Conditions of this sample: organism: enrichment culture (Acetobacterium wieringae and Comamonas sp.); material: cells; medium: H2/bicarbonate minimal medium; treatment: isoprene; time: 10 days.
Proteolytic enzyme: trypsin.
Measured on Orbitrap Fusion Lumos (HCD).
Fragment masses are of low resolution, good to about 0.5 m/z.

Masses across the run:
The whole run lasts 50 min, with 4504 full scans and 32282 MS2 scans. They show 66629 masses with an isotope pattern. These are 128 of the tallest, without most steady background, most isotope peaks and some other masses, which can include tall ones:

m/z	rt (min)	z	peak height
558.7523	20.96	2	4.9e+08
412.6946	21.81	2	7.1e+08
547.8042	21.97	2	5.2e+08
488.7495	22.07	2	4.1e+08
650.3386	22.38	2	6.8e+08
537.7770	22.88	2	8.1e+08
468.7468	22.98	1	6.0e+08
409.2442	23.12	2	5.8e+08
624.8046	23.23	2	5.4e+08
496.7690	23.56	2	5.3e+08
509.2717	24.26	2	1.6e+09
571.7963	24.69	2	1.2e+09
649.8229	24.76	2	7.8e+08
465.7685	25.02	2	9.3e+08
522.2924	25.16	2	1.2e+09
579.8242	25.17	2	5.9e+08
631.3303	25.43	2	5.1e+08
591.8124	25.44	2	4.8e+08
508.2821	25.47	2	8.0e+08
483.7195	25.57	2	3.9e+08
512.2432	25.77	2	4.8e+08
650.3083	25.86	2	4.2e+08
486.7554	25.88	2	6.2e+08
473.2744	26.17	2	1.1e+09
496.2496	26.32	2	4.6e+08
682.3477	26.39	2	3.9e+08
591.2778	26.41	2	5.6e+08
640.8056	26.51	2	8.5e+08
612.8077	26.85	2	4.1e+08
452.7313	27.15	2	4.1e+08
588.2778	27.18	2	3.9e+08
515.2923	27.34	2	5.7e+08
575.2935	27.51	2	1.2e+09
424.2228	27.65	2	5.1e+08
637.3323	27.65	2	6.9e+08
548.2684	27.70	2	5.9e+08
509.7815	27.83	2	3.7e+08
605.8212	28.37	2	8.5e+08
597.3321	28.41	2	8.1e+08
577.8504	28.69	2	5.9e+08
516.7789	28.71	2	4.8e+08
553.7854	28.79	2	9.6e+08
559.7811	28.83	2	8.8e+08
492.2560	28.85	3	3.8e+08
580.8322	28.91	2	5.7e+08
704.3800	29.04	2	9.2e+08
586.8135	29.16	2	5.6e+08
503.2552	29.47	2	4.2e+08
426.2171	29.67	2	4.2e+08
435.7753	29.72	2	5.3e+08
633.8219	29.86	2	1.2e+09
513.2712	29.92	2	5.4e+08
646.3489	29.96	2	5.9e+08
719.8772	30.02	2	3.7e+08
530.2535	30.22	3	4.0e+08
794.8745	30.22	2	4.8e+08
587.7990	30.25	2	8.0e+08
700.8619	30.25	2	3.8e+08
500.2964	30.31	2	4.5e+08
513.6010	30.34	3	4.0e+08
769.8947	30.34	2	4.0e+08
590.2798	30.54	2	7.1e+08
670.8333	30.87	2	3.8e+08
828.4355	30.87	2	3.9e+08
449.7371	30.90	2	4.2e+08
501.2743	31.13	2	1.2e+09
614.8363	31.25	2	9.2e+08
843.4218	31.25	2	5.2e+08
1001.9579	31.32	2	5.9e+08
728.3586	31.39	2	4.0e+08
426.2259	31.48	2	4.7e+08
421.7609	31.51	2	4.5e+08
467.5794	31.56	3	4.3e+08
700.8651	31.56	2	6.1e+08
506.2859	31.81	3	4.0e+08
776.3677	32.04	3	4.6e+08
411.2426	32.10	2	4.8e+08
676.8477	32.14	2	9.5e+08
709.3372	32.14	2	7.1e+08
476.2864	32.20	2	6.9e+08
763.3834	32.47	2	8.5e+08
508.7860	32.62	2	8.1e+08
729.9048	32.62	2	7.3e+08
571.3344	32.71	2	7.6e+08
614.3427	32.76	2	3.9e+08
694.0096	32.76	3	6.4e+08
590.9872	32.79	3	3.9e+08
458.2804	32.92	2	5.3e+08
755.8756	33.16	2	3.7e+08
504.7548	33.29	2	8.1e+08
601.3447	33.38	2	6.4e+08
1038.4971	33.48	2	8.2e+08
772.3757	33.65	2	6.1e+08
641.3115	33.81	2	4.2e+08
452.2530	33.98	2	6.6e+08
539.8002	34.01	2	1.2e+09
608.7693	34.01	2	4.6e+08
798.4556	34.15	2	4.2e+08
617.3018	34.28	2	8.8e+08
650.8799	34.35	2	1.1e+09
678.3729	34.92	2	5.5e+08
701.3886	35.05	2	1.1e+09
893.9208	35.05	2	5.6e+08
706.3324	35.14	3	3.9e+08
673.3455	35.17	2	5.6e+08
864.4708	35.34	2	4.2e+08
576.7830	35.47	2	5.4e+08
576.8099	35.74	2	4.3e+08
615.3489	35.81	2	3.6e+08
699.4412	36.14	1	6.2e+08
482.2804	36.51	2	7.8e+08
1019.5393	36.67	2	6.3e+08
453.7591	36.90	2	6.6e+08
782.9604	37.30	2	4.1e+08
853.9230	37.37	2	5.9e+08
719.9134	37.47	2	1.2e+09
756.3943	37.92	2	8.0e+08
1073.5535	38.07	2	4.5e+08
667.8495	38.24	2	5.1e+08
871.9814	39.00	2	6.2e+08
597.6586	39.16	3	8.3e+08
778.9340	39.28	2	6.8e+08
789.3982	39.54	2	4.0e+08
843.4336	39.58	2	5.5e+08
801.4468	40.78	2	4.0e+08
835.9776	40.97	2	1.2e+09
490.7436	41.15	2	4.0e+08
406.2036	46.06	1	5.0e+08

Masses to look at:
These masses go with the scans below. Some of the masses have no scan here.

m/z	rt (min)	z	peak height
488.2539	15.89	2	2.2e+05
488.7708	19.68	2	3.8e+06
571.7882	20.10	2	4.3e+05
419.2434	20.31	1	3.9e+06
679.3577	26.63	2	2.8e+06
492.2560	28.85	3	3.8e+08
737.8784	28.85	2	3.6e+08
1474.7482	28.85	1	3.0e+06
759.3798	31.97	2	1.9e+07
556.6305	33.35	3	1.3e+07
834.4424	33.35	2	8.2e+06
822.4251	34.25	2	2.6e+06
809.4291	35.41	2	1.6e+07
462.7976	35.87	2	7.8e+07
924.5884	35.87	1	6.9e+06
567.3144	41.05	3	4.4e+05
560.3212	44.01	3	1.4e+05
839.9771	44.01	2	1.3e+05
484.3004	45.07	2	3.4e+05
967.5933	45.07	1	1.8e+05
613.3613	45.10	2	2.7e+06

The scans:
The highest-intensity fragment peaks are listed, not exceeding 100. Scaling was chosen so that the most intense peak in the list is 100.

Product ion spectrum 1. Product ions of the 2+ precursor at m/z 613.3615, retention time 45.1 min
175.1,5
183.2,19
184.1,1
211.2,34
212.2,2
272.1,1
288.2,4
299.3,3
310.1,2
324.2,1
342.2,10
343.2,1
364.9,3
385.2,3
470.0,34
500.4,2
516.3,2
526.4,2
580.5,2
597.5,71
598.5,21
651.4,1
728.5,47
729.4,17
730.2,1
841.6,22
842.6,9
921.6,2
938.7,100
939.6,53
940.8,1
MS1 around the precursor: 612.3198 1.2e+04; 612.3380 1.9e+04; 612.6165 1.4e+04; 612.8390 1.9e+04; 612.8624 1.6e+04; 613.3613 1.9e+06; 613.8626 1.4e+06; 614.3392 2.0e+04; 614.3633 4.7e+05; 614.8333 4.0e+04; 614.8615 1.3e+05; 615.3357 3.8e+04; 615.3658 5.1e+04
Sequences that fit: {"CAIPLMPVIIR": "high, 99%"}
Fragment matches: [(299.3, "y5++"), (364.9, "y6++"), (385.2, "b4+"), (470.0, "y8++"), (500.4, "y4+"), (526.4, "y9++"), (580.5, "y5-NH3+"), (597.5, "y5+"), (598.5, "y5+ iso1"), (728.5, "y6+"), (729.4, "y6+ iso1"), (841.6, "y7+"), (842.6, "y7+ iso1"), (938.7, "y8+"), (939.6, "y8+ iso1")]

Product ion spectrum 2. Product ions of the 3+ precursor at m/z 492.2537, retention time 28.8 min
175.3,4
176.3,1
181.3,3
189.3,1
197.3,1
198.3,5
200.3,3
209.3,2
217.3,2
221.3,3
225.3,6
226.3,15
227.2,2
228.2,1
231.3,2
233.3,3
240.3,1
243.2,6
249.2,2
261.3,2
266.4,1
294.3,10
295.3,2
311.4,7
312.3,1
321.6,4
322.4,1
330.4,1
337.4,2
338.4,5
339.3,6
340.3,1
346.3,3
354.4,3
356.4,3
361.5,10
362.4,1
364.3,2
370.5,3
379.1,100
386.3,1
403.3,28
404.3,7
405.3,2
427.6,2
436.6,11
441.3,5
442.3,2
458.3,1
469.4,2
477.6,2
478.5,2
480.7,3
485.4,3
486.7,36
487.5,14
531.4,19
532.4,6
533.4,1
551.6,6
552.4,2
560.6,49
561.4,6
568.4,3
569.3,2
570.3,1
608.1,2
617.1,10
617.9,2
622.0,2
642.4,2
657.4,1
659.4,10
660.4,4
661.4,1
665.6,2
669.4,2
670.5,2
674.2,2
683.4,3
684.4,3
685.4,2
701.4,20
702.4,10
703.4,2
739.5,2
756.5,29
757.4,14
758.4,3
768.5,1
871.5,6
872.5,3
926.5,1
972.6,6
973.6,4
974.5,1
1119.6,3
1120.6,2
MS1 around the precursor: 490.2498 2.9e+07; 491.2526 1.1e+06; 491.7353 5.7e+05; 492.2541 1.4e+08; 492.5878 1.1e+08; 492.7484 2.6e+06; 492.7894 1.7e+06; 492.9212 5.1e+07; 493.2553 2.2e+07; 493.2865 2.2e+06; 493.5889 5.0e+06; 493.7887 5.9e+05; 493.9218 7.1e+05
Sequences that fit: {"QNIFTDPQKPMR": "high, 99%"}
Fragment matches: [(175.3, "y1+"), (226.3, "b2-NH3+"), (243.2, "b2+"), (338.4, "b3-H2O+"), (339.3, "b3-NH3+"), (356.4, "b3+"), (379.1, "y6++"), (403.3, "y3+"), (404.3, "y3+ iso1"), (436.6, "y7++"), (531.4, "y4+"), (532.4, "y4+ iso1"), (560.6, "y9++"), (617.1, "y10++"), (659.4, "y5+"), (660.4, "y5+ iso1"), (674.2, "y11++"), (701.4, "b6-H2O+"), (702.4, "b6-H2O+ iso1"), (756.5, "y6+"), (757.4, "y6+ iso1"), (871.5, "y7+"), (872.5, "y7+ iso1"), (972.6, "y8+"), (973.6, "y8+ iso1"), (1119.6, "y9+"), (1120.6, "y9+ iso1")]

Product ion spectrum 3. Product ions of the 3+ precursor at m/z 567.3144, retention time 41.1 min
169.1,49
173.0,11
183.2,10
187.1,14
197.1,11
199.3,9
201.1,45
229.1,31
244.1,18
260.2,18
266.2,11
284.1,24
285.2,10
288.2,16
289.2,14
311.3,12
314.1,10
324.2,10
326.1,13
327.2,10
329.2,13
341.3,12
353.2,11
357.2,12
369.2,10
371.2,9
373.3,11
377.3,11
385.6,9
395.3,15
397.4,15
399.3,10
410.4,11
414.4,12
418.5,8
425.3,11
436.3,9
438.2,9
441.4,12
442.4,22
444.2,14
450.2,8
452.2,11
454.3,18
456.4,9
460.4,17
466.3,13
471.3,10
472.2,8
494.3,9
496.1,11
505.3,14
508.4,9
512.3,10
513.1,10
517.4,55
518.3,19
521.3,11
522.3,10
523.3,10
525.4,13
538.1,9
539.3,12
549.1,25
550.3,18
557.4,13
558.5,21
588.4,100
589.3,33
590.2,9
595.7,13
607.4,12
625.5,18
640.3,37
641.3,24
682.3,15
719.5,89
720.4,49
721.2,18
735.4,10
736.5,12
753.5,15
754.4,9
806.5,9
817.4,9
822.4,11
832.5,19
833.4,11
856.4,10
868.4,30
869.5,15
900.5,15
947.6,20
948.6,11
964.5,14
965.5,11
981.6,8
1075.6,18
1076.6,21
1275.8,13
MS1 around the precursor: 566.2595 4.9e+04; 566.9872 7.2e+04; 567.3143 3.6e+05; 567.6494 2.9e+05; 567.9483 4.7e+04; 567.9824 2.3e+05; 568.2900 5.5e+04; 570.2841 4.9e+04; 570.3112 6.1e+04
Sequences that fit: {"VEPVSIGADLMAGSLIK": "high, 99%"}
Fragment matches: [(201.1, "a2+"), (229.1, "b2+"), (260.2, "y2+"), (326.1, "b3+"), (373.3, "y3+"), (377.3, "b8++"), (425.3, "b4+"), (442.4, "y4-H2O+"), (460.4, "y4+"), (494.3, "b5-H2O+"), (512.3, "b5+"), (517.4, "y5+"), (518.3, "y5+ iso1"), (588.4, "y6+"), (589.3, "y6+ iso1"), (607.4, "b6-H2O+"), (625.5, "b6+"), (682.3, "b7+"), (719.5, "y7+"), (720.4, "y7+ iso1"), (735.4, "b8-H2O+"), (736.5, "y15++"), (753.5, "b8+"), (754.4, "b8+ iso1"), (832.5, "y8+"), (833.4, "y8+ iso1"), (868.4, "b9+"), (869.5, "b9+ iso1"), (947.6, "y9+"), (948.6, "y9+ iso1"), (981.6, "b10+"), (1075.6, "y11+"), (1275.8, "y13+")]

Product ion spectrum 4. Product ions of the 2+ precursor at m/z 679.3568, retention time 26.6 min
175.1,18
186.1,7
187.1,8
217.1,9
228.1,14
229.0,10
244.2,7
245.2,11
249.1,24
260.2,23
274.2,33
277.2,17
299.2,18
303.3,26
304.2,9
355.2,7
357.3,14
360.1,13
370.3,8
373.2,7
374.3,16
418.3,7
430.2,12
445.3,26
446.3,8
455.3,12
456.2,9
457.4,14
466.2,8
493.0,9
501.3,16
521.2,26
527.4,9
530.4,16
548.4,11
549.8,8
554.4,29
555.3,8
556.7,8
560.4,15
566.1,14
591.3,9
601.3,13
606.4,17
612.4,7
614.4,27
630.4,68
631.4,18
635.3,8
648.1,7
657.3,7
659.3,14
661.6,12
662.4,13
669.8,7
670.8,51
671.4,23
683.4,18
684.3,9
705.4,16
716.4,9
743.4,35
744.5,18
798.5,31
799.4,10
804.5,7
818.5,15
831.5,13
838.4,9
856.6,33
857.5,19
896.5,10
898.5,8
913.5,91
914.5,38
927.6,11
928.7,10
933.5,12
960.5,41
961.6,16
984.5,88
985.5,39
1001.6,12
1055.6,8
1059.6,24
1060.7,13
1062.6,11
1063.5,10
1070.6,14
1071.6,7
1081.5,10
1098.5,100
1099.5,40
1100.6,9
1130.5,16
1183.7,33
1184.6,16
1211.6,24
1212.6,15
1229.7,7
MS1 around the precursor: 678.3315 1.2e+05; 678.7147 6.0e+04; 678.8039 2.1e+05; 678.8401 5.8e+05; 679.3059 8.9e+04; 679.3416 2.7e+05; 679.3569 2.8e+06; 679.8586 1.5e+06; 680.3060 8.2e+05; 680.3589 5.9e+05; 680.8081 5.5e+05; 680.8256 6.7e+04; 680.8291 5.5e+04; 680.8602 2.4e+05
Sequences that fit: {"RGGIAVEDDANLK": "fairly high, 95%"}
Fragment matches: [(186.1, "a2+"), (260.2, "y2+"), (357.3, "y3-NH3+"), (374.3, "y3+"), (445.3, "y4+"), (446.3, "y4+ iso1"), (455.3, "b5+"), (549.8, "b11++"), (554.4, "b6+"), (555.3, "b6+ iso1"), (560.4, "y5+"), (601.3, "y12++"), (657.3, "y6-H2O+"), (670.8, "precursor-H2O++"), (683.4, "b7+"), (684.3, "b7+ iso1"), (798.5, "b8+"), (799.4, "b8+ iso1"), (804.5, "y7+"), (896.5, "b9-NH3+"), (913.5, "b9+"), (914.5, "b9+ iso1"), (984.5, "b10+"), (985.5, "b10+ iso1"), (1081.5, "b11-NH3+"), (1098.5, "b11+"), (1099.5, "b11+ iso1"), (1211.6, "b12+"), (1212.6, "b12+ iso1")]

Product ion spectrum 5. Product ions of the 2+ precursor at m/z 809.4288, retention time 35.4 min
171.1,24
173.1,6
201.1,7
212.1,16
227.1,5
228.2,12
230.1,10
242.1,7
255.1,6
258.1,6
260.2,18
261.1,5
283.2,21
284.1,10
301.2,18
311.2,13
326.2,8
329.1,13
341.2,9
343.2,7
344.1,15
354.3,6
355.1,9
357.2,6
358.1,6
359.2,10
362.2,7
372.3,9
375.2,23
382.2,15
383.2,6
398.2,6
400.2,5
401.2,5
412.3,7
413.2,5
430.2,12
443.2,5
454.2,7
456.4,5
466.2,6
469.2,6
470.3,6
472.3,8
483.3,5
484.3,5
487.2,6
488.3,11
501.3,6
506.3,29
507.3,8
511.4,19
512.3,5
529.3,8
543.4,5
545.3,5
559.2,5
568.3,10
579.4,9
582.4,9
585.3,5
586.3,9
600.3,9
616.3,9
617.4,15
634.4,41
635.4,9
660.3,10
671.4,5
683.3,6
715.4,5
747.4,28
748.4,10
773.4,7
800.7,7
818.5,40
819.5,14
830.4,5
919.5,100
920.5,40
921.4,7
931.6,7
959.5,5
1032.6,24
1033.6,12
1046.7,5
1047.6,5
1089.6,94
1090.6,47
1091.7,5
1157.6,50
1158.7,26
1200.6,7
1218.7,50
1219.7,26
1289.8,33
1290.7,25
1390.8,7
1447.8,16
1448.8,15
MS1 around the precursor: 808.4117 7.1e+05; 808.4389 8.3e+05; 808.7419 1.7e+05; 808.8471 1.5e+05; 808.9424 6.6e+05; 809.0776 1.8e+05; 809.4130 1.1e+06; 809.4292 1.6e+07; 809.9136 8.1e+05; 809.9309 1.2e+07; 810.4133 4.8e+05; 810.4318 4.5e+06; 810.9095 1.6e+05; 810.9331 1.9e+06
Sequences that fit: {"VAGTAEGITAIQMDIK": "high, 99%"}
Fragment matches: [(171.1, "b2+"), (228.2, "b3+"), (260.2, "y2+"), (301.2, "a4+"), (311.2, "b4-H2O+"), (329.1, "b4+"), (357.2, "y3-H2O+"), (358.1, "y3-NH3+"), (372.3, "a5+"), (375.2, "y3+"), (382.2, "b5-H2O+"), (400.2, "b5+"), (488.3, "y4-H2O+"), (501.3, "a6+"), (506.3, "y4+"), (507.3, "y4+ iso1"), (511.4, "b6-H2O+"), (529.3, "b6+"), (568.3, "b7-H2O+"), (586.3, "b7+"), (616.3, "y5-H2O+"), (617.4, "y5-NH3+"), (634.4, "y5+"), (635.4, "y5+ iso1"), (671.4, "a8+"), (747.4, "y6+"), (748.4, "y6+ iso1"), (818.5, "y7+"), (819.5, "y7+ iso1"), (919.5, "y8+"), (920.5, "y8+ iso1"), (1032.6, "y9+"), (1033.6, "y9+ iso1"), (1089.6, "y10+"), (1090.6, "y10+ iso1"), (1200.6, "y11-H2O+"), (1218.7, "y11+"), (1219.7, "y11+ iso1"), (1289.8, "y12+"), (1290.7, "y12+ iso1"), (1390.8, "y13+"), (1447.8, "y14+"), (1448.8, "y14+ iso1")]

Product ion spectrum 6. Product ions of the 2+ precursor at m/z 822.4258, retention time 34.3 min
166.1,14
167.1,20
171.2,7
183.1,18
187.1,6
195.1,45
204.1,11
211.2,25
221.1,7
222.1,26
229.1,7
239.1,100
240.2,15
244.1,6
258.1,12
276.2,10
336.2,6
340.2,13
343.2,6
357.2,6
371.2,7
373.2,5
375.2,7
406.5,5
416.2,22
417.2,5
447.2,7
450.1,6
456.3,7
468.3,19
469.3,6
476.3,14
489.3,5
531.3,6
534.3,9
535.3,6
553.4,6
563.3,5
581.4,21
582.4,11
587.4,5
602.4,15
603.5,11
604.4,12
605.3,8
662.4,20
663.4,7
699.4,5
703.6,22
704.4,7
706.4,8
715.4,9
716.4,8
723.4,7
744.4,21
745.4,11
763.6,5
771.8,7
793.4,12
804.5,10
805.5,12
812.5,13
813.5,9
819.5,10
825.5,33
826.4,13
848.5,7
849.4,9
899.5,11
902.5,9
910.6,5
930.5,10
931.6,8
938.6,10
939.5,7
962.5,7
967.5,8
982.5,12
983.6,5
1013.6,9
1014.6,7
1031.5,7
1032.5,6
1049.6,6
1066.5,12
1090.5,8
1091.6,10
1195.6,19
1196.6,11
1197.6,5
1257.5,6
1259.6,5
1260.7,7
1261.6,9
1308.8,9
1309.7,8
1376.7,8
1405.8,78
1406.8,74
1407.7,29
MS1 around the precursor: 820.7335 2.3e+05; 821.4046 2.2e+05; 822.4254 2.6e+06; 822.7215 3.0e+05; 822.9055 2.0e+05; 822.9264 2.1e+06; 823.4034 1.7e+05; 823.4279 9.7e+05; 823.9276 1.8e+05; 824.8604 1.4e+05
Sequences that fit: {"THPLEQIYWTVEK": "high, 99%"}
Fragment matches: [(211.2, "a2+"), (221.1, "b2-H2O+"), (239.1, "b2+"), (258.1, "y2-H2O+"), (276.2, "y2+"), (336.2, "b3+"), (357.2, "y3-H2O+"), (375.2, "y3+"), (476.3, "y4+"), (662.4, "y5+"), (663.4, "y5+ iso1"), (703.6, "y11++"), (706.4, "b6+"), (819.5, "b7+"), (825.5, "y6+"), (826.4, "y6+ iso1"), (938.6, "y7+"), (939.5, "y7+ iso1"), (982.5, "b8+"), (983.6, "b8+ iso1"), (1049.6, "y8-NH3+"), (1066.5, "y8+"), (1195.6, "y9+"), (1196.6, "y9+ iso1"), (1308.8, "y10+"), (1309.7, "y10+ iso1"), (1405.8, "y11+"), (1406.8, "y11+ iso1")]

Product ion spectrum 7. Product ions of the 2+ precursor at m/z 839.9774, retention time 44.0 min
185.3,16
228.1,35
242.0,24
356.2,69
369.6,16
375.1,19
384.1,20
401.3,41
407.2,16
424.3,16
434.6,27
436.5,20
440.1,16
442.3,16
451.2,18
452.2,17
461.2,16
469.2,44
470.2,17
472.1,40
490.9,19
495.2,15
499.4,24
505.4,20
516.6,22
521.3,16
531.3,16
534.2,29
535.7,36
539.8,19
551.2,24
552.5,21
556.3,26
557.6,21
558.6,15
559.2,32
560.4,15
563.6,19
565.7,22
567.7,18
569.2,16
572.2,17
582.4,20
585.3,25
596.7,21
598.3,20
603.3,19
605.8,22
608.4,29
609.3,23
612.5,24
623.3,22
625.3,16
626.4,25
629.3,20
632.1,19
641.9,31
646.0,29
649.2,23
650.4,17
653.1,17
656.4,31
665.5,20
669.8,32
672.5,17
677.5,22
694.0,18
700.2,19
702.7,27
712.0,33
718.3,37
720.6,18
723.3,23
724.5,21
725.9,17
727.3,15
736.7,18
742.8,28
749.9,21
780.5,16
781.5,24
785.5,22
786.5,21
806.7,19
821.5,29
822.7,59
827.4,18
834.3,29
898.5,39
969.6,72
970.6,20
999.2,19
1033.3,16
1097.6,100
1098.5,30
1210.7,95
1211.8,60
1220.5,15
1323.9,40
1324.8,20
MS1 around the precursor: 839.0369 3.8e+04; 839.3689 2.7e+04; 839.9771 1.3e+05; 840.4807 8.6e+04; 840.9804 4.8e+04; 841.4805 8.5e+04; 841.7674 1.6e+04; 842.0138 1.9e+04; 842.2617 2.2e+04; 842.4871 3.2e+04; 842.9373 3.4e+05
Sequences that fit: {"LNQIIQAIEALAPER": "high, 99%"}
Fragment matches: [(228.1, "b2+"), (356.2, "b3+"), (401.3, "y3+"), (451.2, "b4-H2O+"), (469.2, "b4+"), (470.2, "b4+ iso1"), (472.1, "y4+"), (582.4, "b5+"), (585.3, "y5+"), (605.8, "y11++"), (656.4, "y6+"), (781.5, "b7+"), (785.5, "y7+"), (898.5, "y8+"), (969.6, "y9+"), (970.6, "y9+ iso1"), (1097.6, "y10+"), (1098.5, "y10+ iso1"), (1210.7, "y11+"), (1211.8, "y11+ iso1"), (1323.9, "y12+"), (1324.8, "y12+ iso1")]

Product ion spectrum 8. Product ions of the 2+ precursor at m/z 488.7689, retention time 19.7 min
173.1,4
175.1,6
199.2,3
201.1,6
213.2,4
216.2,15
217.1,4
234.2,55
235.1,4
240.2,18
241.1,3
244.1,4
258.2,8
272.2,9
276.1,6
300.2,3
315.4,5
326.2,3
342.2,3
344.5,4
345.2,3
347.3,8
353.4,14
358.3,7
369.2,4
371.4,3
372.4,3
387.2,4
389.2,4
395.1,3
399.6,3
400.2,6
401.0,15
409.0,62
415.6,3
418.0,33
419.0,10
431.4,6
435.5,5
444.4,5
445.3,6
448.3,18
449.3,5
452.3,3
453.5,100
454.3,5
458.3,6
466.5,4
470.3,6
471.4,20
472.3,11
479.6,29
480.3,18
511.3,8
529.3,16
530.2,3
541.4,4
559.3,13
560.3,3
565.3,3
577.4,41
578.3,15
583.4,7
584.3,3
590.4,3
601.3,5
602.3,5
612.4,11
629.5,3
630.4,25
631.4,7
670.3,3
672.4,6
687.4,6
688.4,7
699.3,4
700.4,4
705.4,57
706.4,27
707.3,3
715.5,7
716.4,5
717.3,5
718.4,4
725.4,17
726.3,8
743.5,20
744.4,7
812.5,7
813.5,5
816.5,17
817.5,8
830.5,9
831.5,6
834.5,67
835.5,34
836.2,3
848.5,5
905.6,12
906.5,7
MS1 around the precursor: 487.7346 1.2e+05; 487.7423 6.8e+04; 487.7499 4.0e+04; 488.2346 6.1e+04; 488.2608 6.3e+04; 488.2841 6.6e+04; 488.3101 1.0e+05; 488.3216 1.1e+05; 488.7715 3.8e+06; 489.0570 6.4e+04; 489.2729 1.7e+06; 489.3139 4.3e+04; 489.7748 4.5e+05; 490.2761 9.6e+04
Sequences that fit: {"AAEKETISK": "high, 99%"}
Fragment matches: [(216.2, "y2-H2O+"), (234.2, "y2+"), (244.1, "a3+"), (272.2, "b3+"), (347.3, "y3+"), (353.4, "y6++"), (400.2, "b4+"), (409.0, "y7-H2O++"), (418.0, "y7++"), (448.3, "y4+"), (449.3, "y4+ iso1"), (453.5, "y8++"), (479.6, "precursor-H2O++"), (511.3, "b5-H2O+"), (529.3, "b5+"), (530.2, "b5+ iso1"), (559.3, "y5-H2O+"), (577.4, "y5+"), (578.3, "y5+ iso1"), (612.4, "b6-H2O+"), (630.4, "b6+"), (631.4, "b6+ iso1"), (687.4, "y6-H2O+"), (688.4, "y6-NH3+"), (705.4, "y6+"), (706.4, "y6+ iso1"), (725.4, "b7-H2O+"), (743.5, "b7+"), (744.4, "b7+ iso1"), (812.5, "b8-H2O+"), (816.5, "y7-H2O+"), (830.5, "b8+"), (831.5, "b8+ iso1"), (834.5, "y7+"), (835.5, "y7+ iso1"), (905.6, "y8+"), (906.5, "y8+ iso1")]

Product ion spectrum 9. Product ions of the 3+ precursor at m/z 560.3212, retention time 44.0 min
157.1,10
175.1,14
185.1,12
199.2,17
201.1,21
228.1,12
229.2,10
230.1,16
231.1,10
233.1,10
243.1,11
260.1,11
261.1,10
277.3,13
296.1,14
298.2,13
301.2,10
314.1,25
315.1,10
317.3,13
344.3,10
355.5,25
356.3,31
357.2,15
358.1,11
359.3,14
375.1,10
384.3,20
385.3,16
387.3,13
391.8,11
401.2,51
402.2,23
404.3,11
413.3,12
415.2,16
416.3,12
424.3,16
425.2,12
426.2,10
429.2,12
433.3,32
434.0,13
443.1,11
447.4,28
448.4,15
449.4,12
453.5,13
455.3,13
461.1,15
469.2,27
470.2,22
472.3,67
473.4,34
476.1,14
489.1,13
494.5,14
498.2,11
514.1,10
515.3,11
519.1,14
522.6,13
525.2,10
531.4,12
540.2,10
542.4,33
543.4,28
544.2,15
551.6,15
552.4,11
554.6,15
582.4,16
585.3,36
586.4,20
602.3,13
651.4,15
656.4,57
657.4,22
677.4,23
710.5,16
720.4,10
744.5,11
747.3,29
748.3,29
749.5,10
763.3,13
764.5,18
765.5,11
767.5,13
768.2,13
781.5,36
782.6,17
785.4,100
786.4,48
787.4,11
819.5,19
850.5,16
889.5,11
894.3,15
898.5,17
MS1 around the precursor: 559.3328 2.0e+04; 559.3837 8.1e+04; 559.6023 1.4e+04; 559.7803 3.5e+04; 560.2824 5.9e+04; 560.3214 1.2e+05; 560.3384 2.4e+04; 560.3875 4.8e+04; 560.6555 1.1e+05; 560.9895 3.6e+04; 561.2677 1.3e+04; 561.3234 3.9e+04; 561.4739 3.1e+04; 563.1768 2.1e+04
Same neutral mass as scan 7, at another charge and at about the same time. Recurring here: that scan's b5+, b7+, y3+, y4+, y5+, y6+, y7+ and y8+.
Sequences that fit: {"LNQIIQAIEALAPER": "high, 99%"}
Fragment matches: [(157.1, "y1-H2O+"), (175.1, "y1+"), (228.1, "b2+"), (356.3, "b3+"), (401.2, "y3+"), (472.3, "y4+"), (582.4, "b5+"), (585.3, "y5+"), (656.4, "y6+"), (657.4, "y6+ iso1"), (710.5, "b6+"), (781.5, "b7+"), (782.6, "b7+ iso1"), (785.4, "y7+"), (786.4, "y7+ iso1"), (898.5, "y8+")]

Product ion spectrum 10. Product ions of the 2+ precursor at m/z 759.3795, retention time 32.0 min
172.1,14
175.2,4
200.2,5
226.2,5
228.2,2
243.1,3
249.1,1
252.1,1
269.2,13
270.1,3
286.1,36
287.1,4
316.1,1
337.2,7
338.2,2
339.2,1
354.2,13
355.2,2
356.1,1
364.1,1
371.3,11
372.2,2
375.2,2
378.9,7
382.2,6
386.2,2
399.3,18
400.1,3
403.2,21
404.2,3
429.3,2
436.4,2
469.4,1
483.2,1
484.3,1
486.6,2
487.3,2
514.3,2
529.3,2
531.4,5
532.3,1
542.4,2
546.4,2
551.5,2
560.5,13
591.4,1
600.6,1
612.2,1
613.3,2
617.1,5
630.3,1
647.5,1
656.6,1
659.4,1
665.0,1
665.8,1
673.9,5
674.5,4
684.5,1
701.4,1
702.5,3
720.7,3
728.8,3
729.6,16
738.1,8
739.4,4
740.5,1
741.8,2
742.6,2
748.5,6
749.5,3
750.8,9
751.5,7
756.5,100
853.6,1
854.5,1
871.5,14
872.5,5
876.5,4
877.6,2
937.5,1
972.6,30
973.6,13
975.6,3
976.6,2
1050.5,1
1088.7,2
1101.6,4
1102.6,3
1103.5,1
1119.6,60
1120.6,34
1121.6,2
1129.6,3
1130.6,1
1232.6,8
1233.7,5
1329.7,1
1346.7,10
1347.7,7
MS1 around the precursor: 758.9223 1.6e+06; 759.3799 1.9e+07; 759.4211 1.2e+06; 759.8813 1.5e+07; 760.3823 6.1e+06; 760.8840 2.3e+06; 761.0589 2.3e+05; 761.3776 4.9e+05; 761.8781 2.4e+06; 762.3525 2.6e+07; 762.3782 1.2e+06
Against scan 2, this peptide measures about 43.01 Da heavier. The peaks in common include scan 2's y6+, y6++, y7+, y8+, y9+, y9++, y10++ and y11++. Moved by the same mass: that scan's b2+ to 286.1, b3+ to 399.3.
Sequences that fit: {"[Carbamyl]-QNIFTDPQKPMR": "fairly high, 90%"}
Fragment matches: [(172.1, "b1+"), (175.2, "y1+"), (269.2, "b2-NH3+"), (286.1, "b2+"), (371.3, "a3+"), (378.9, "y6++"), (382.2, "b3-NH3+"), (399.3, "b3+"), (400.1, "b3+ iso1"), (403.2, "y3+"), (404.2, "y3+ iso1"), (531.4, "y4+"), (532.3, "y4+ iso1"), (546.4, "b4+"), (560.5, "y9++"), (617.1, "y10++"), (673.9, "y11++"), (739.4, "y6-NH3+"), (740.5, "y6-NH3+ iso1"), (756.5, "y6+"), (871.5, "y7+"), (872.5, "y7+ iso1"), (972.6, "y8+"), (973.6, "y8+ iso1"), (1101.6, "y9-H2O+"), (1119.6, "y9+"), (1120.6, "y9+ iso1"), (1232.6, "y10+"), (1233.7, "y10+ iso1"), (1346.7, "y11+"), (1347.7, "y11+ iso1")]

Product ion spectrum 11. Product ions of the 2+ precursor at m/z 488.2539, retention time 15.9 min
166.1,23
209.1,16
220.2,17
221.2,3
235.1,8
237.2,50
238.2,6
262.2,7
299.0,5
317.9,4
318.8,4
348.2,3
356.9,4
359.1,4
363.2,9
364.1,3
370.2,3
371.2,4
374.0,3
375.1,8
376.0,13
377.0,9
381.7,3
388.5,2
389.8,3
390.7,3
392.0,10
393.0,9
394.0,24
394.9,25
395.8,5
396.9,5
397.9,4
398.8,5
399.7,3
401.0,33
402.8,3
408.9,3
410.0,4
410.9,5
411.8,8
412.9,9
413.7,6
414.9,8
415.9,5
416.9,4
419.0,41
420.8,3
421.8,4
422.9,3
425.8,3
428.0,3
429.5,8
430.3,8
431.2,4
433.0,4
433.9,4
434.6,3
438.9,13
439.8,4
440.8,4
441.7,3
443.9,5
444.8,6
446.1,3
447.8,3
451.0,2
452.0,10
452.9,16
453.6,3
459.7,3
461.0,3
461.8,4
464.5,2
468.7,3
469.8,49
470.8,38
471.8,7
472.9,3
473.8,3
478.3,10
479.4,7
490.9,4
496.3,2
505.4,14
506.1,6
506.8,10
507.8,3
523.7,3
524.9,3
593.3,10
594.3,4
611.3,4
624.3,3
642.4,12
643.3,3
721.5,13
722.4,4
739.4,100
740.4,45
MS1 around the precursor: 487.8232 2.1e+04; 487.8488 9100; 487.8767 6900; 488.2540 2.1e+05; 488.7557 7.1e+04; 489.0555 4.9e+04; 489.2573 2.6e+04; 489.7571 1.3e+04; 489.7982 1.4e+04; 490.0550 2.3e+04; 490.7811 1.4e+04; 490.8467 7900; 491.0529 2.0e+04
Sequences that fit: {"VHPHKDDK": "high, 99%"}
Fragment matches: [(209.1, "a2+"), (237.2, "b2+"), (262.2, "y2+"), (438.9, "y7++"), (505.4, "y4+"), (642.4, "y5+"), (643.3, "y5+ iso1"), (721.5, "y6-H2O+"), (739.4, "y6+"), (740.4, "y6+ iso1")]

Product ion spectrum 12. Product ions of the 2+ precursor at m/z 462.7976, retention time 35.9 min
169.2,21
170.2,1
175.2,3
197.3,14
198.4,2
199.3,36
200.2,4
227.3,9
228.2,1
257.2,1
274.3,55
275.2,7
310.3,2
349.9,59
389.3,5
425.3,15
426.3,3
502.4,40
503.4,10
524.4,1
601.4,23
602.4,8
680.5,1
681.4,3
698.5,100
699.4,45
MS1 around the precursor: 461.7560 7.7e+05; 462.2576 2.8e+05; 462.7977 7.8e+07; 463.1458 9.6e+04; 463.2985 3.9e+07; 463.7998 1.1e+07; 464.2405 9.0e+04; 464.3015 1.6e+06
Sequences that fit: {"IIPVLDVR": "high, 99%"}
Fragment matches: [(175.2, "y1+"), (199.3, "a2+"), (227.3, "b2+"), (257.2, "y2-NH3+"), (274.3, "y2+"), (349.9, "y6++"), (389.3, "y3+"), (502.4, "y4+"), (503.4, "y4+ iso1"), (601.4, "y5+"), (602.4, "y5+ iso1"), (680.5, "y6-H2O+"), (681.4, "y6-NH3+"), (698.5, "y6+"), (699.4, "y6+ iso1")]

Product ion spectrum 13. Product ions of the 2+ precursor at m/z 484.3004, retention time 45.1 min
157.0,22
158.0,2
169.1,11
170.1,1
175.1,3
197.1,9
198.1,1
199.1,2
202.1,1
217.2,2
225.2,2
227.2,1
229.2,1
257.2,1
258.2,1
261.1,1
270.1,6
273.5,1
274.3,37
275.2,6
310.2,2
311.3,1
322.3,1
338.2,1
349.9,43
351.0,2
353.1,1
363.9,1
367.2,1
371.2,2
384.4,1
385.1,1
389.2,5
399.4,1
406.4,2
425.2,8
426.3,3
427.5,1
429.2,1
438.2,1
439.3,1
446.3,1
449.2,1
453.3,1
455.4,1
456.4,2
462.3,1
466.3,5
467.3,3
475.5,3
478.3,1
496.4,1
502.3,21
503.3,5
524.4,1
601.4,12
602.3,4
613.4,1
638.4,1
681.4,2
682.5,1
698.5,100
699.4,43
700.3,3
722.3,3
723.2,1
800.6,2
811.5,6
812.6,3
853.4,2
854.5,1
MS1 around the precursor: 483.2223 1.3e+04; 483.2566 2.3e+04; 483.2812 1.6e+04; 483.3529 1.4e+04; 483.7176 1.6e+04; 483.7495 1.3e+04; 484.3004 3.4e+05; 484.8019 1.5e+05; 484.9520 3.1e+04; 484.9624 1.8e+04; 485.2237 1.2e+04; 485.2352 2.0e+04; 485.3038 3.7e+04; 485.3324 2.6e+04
Against scan 12, the neutral mass is about 43.01 Da heavier. Shared peaks include that scan's y1+, y2+, y3+, y4+, y5+, y6+ and y6++. Moved by the same mass: that scan's b2+ to 270.1.
Sequences that fit: {"[Carbamyl]-IIPVLDVR": "fairly high, 90%"}
Fragment matches: [(157.0, "b1+"), (175.1, "y1+"), (270.1, "b2+"), (274.3, "y2+"), (349.9, "y6++"), (371.2, "y3-H2O+"), (389.2, "y3+"), (406.4, "y7++"), (466.3, "b4+"), (502.3, "y4+"), (503.3, "y4+ iso1"), (601.4, "y5+"), (602.3, "y5+ iso1"), (681.4, "y6-NH3+"), (682.5, "y6-NH3+ iso1"), (698.5, "y6+"), (699.4, "y6+ iso1"), (811.5, "y7+"), (812.6, "y7+ iso1")]

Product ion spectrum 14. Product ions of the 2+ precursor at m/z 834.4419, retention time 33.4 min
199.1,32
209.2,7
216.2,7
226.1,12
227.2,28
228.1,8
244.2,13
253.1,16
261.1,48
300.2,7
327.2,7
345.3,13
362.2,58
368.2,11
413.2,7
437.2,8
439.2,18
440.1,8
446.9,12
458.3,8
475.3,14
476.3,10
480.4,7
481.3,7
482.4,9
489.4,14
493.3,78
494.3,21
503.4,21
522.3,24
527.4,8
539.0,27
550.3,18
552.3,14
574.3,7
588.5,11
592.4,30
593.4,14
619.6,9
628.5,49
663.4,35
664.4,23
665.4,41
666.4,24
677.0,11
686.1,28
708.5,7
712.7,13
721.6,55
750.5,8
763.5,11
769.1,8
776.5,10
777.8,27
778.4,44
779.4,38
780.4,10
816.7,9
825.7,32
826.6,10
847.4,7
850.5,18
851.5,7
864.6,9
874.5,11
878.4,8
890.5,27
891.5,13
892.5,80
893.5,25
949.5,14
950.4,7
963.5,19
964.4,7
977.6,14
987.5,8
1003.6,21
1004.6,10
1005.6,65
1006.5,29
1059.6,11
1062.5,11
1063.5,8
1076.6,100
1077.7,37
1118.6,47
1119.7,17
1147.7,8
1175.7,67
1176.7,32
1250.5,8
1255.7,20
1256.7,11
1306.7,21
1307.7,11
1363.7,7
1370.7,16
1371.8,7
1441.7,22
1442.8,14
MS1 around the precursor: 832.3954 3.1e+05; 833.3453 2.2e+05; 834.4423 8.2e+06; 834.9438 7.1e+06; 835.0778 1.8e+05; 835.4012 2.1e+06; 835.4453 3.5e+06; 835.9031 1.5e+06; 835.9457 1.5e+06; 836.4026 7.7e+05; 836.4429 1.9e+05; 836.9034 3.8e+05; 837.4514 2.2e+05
Sequences that fit: {"ILADHDLNIAVMTNK": "high, 99%"}
Fragment matches: [(199.1, "a2+"), (209.2, "b2-H2O+"), (227.2, "b2+"), (244.2, "y2-NH3+"), (261.1, "y2+"), (345.3, "y3-NH3+"), (362.2, "y3+"), (413.2, "b4+"), (446.9, "b8++"), (475.3, "y4-H2O+"), (493.3, "y4+"), (494.3, "y4+ iso1"), (522.3, "a5+"), (539.0, "b10++"), (550.3, "b5+"), (574.3, "y5-H2O+"), (588.5, "b11++"), (592.4, "y5+"), (593.4, "y5+ iso1"), (628.5, "y11++"), (663.4, "y6+"), (665.4, "b6+"), (686.1, "y12++"), (721.6, "y13++"), (750.5, "a7+"), (776.5, "y7+"), (778.4, "b7+"), (825.7, "precursor-H2O++"), (874.5, "b8-H2O+"), (890.5, "y8+"), (891.5, "y8+ iso1"), (892.5, "b8+"), (893.5, "b8+ iso1"), (977.6, "a9+"), (987.5, "b9-H2O+"), (1003.6, "y9+"), (1004.6, "y9+ iso1"), (1005.6, "b9+"), (1006.5, "b9+ iso1"), (1059.6, "b10-NH3+"), (1076.6, "b10+"), (1077.7, "b10+ iso1"), (1118.6, "y10+"), (1119.7, "y10+ iso1"), (1147.7, "a11+"), (1175.7, "b11+"), (1176.7, "b11+ iso1"), (1255.7, "y11+"), (1256.7, "y11+ iso1"), (1306.7, "b12+"), (1307.7, "b12+ iso1"), (1370.7, "y12+"), (1371.8, "y12+ iso1"), (1441.7, "y13+"), (1442.8, "y13+ iso1")]

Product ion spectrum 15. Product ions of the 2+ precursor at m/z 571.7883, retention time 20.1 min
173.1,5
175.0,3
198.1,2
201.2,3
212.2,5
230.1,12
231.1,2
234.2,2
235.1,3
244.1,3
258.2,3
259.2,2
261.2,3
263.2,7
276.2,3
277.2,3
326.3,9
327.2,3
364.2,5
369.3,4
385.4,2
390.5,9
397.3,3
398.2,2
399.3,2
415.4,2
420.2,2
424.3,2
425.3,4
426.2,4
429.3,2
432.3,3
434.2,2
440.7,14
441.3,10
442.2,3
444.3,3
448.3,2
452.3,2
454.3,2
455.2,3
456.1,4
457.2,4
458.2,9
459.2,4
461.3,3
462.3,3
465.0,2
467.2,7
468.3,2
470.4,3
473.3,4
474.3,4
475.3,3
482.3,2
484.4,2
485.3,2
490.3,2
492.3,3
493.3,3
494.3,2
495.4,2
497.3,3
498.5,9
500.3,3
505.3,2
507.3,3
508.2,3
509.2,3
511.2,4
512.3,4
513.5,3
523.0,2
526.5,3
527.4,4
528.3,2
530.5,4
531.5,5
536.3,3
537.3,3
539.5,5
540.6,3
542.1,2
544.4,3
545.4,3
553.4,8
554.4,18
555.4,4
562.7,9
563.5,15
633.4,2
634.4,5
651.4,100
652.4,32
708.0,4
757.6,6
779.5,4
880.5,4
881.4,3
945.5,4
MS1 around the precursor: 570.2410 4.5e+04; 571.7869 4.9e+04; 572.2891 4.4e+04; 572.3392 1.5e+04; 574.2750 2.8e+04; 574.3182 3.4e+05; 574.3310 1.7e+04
Sequences that fit: {"FDTKPGQHGR": "high, 99%"}
Fragment matches: [(263.2, "b2+"), (326.3, "y6++"), (364.2, "b3+"), (369.3, "y3+"), (390.5, "y7++"), (440.7, "y8++"), (492.3, "b4+"), (497.3, "y4+"), (498.5, "y9++"), (554.4, "y5+"), (555.4, "y5+ iso1"), (562.7, "precursor-H2O++"), (634.4, "y6-NH3+"), (651.4, "y6+"), (652.4, "y6+ iso1"), (779.5, "y7+"), (880.5, "y8+")]

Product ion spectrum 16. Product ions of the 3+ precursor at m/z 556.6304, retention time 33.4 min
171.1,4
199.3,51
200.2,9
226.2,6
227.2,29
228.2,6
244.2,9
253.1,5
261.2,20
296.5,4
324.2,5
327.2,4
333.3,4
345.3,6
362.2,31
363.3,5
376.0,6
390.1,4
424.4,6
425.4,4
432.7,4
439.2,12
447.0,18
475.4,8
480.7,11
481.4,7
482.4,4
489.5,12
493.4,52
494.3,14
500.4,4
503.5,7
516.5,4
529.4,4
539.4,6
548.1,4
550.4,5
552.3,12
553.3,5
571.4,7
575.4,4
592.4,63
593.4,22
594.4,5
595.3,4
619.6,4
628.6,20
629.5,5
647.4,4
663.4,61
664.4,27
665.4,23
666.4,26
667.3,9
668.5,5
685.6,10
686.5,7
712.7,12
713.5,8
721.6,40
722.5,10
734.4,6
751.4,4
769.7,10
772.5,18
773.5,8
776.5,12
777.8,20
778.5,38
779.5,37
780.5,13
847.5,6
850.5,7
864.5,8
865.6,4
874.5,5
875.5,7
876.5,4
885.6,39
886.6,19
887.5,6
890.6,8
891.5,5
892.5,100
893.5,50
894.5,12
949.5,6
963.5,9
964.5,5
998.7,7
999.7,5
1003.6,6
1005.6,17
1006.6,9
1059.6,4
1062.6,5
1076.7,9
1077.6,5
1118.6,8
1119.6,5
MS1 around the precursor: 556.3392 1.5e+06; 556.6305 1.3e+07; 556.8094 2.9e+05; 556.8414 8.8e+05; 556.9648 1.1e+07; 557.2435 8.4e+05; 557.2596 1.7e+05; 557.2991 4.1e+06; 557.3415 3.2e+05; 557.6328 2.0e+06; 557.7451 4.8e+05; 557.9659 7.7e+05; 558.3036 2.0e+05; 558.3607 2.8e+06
The same neutral mass as scan 14, in a different charge state and at about the same time. The peaks in common include scan 14's y5+, y6+, y7+, y8+, y9+, y10+, y11++ and y13++.
Sequences that fit: {"ILADHDLNIAVMTNK": "high, 99%"}
Fragment matches: [(199.3, "a2+"), (227.2, "b2+"), (244.2, "y2-NH3+"), (261.2, "y2+"), (333.3, "b6++"), (345.3, "y3-NH3+"), (362.2, "y3+"), (363.3, "y3+ iso1"), (447.0, "b8++"), (475.4, "y4-H2O+ or y13-H2O+++"), (493.4, "y4+"), (494.3, "y4+ iso1"), (503.5, "b9++"), (550.4, "b5+"), (575.4, "y5-NH3+"), (592.4, "y5+"), (593.4, "y5+ iso1"), (628.6, "y11++"), (647.4, "b6-H2O+"), (663.4, "y6+"), (664.4, "y6+ iso1"), (721.6, "y13++"), (776.5, "y7+"), (777.8, "y14++"), (874.5, "b8-H2O+"), (890.6, "y8+"), (891.5, "y8+ iso1"), (892.5, "b8+"), (893.5, "b8+ iso1"), (1003.6, "y9+"), (1005.6, "b9+"), (1006.6, "b9+ iso1"), (1076.7, "b10+"), (1077.6, "b10+ iso1"), (1118.6, "y10+"), (1119.6, "y10+ iso1")]

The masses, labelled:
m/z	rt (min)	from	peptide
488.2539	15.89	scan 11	VHPHKDDK
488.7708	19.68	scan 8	AAEKETISK
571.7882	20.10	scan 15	FDTKPGQHGR
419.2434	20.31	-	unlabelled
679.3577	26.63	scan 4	RGGIAVEDDANLK
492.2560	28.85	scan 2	QNIFTDPQKPMR
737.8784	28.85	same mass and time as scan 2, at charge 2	QNIFTDPQKPMR
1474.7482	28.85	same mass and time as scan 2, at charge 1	QNIFTDPQKPMR
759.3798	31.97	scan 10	[Carbamyl]-QNIFTDPQKPMR
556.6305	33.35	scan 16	ILADHDLNIAVMTNK
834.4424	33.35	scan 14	ILADHDLNIAVMTNK
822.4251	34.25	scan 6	THPLEQIYWTVEK
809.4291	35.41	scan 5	VAGTAEGITAIQMDIK
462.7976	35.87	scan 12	IIPVLDVR
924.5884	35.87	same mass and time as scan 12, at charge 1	IIPVLDVR
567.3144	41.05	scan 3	VEPVSIGADLMAGSLIK
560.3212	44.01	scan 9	LNQIIQAIEALAPER
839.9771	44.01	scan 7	LNQIIQAIEALAPER
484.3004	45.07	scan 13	[Carbamyl]-IIPVLDVR
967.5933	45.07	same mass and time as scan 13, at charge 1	[Carbamyl]-IIPVLDVR
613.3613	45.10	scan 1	CAIPLMPVIIR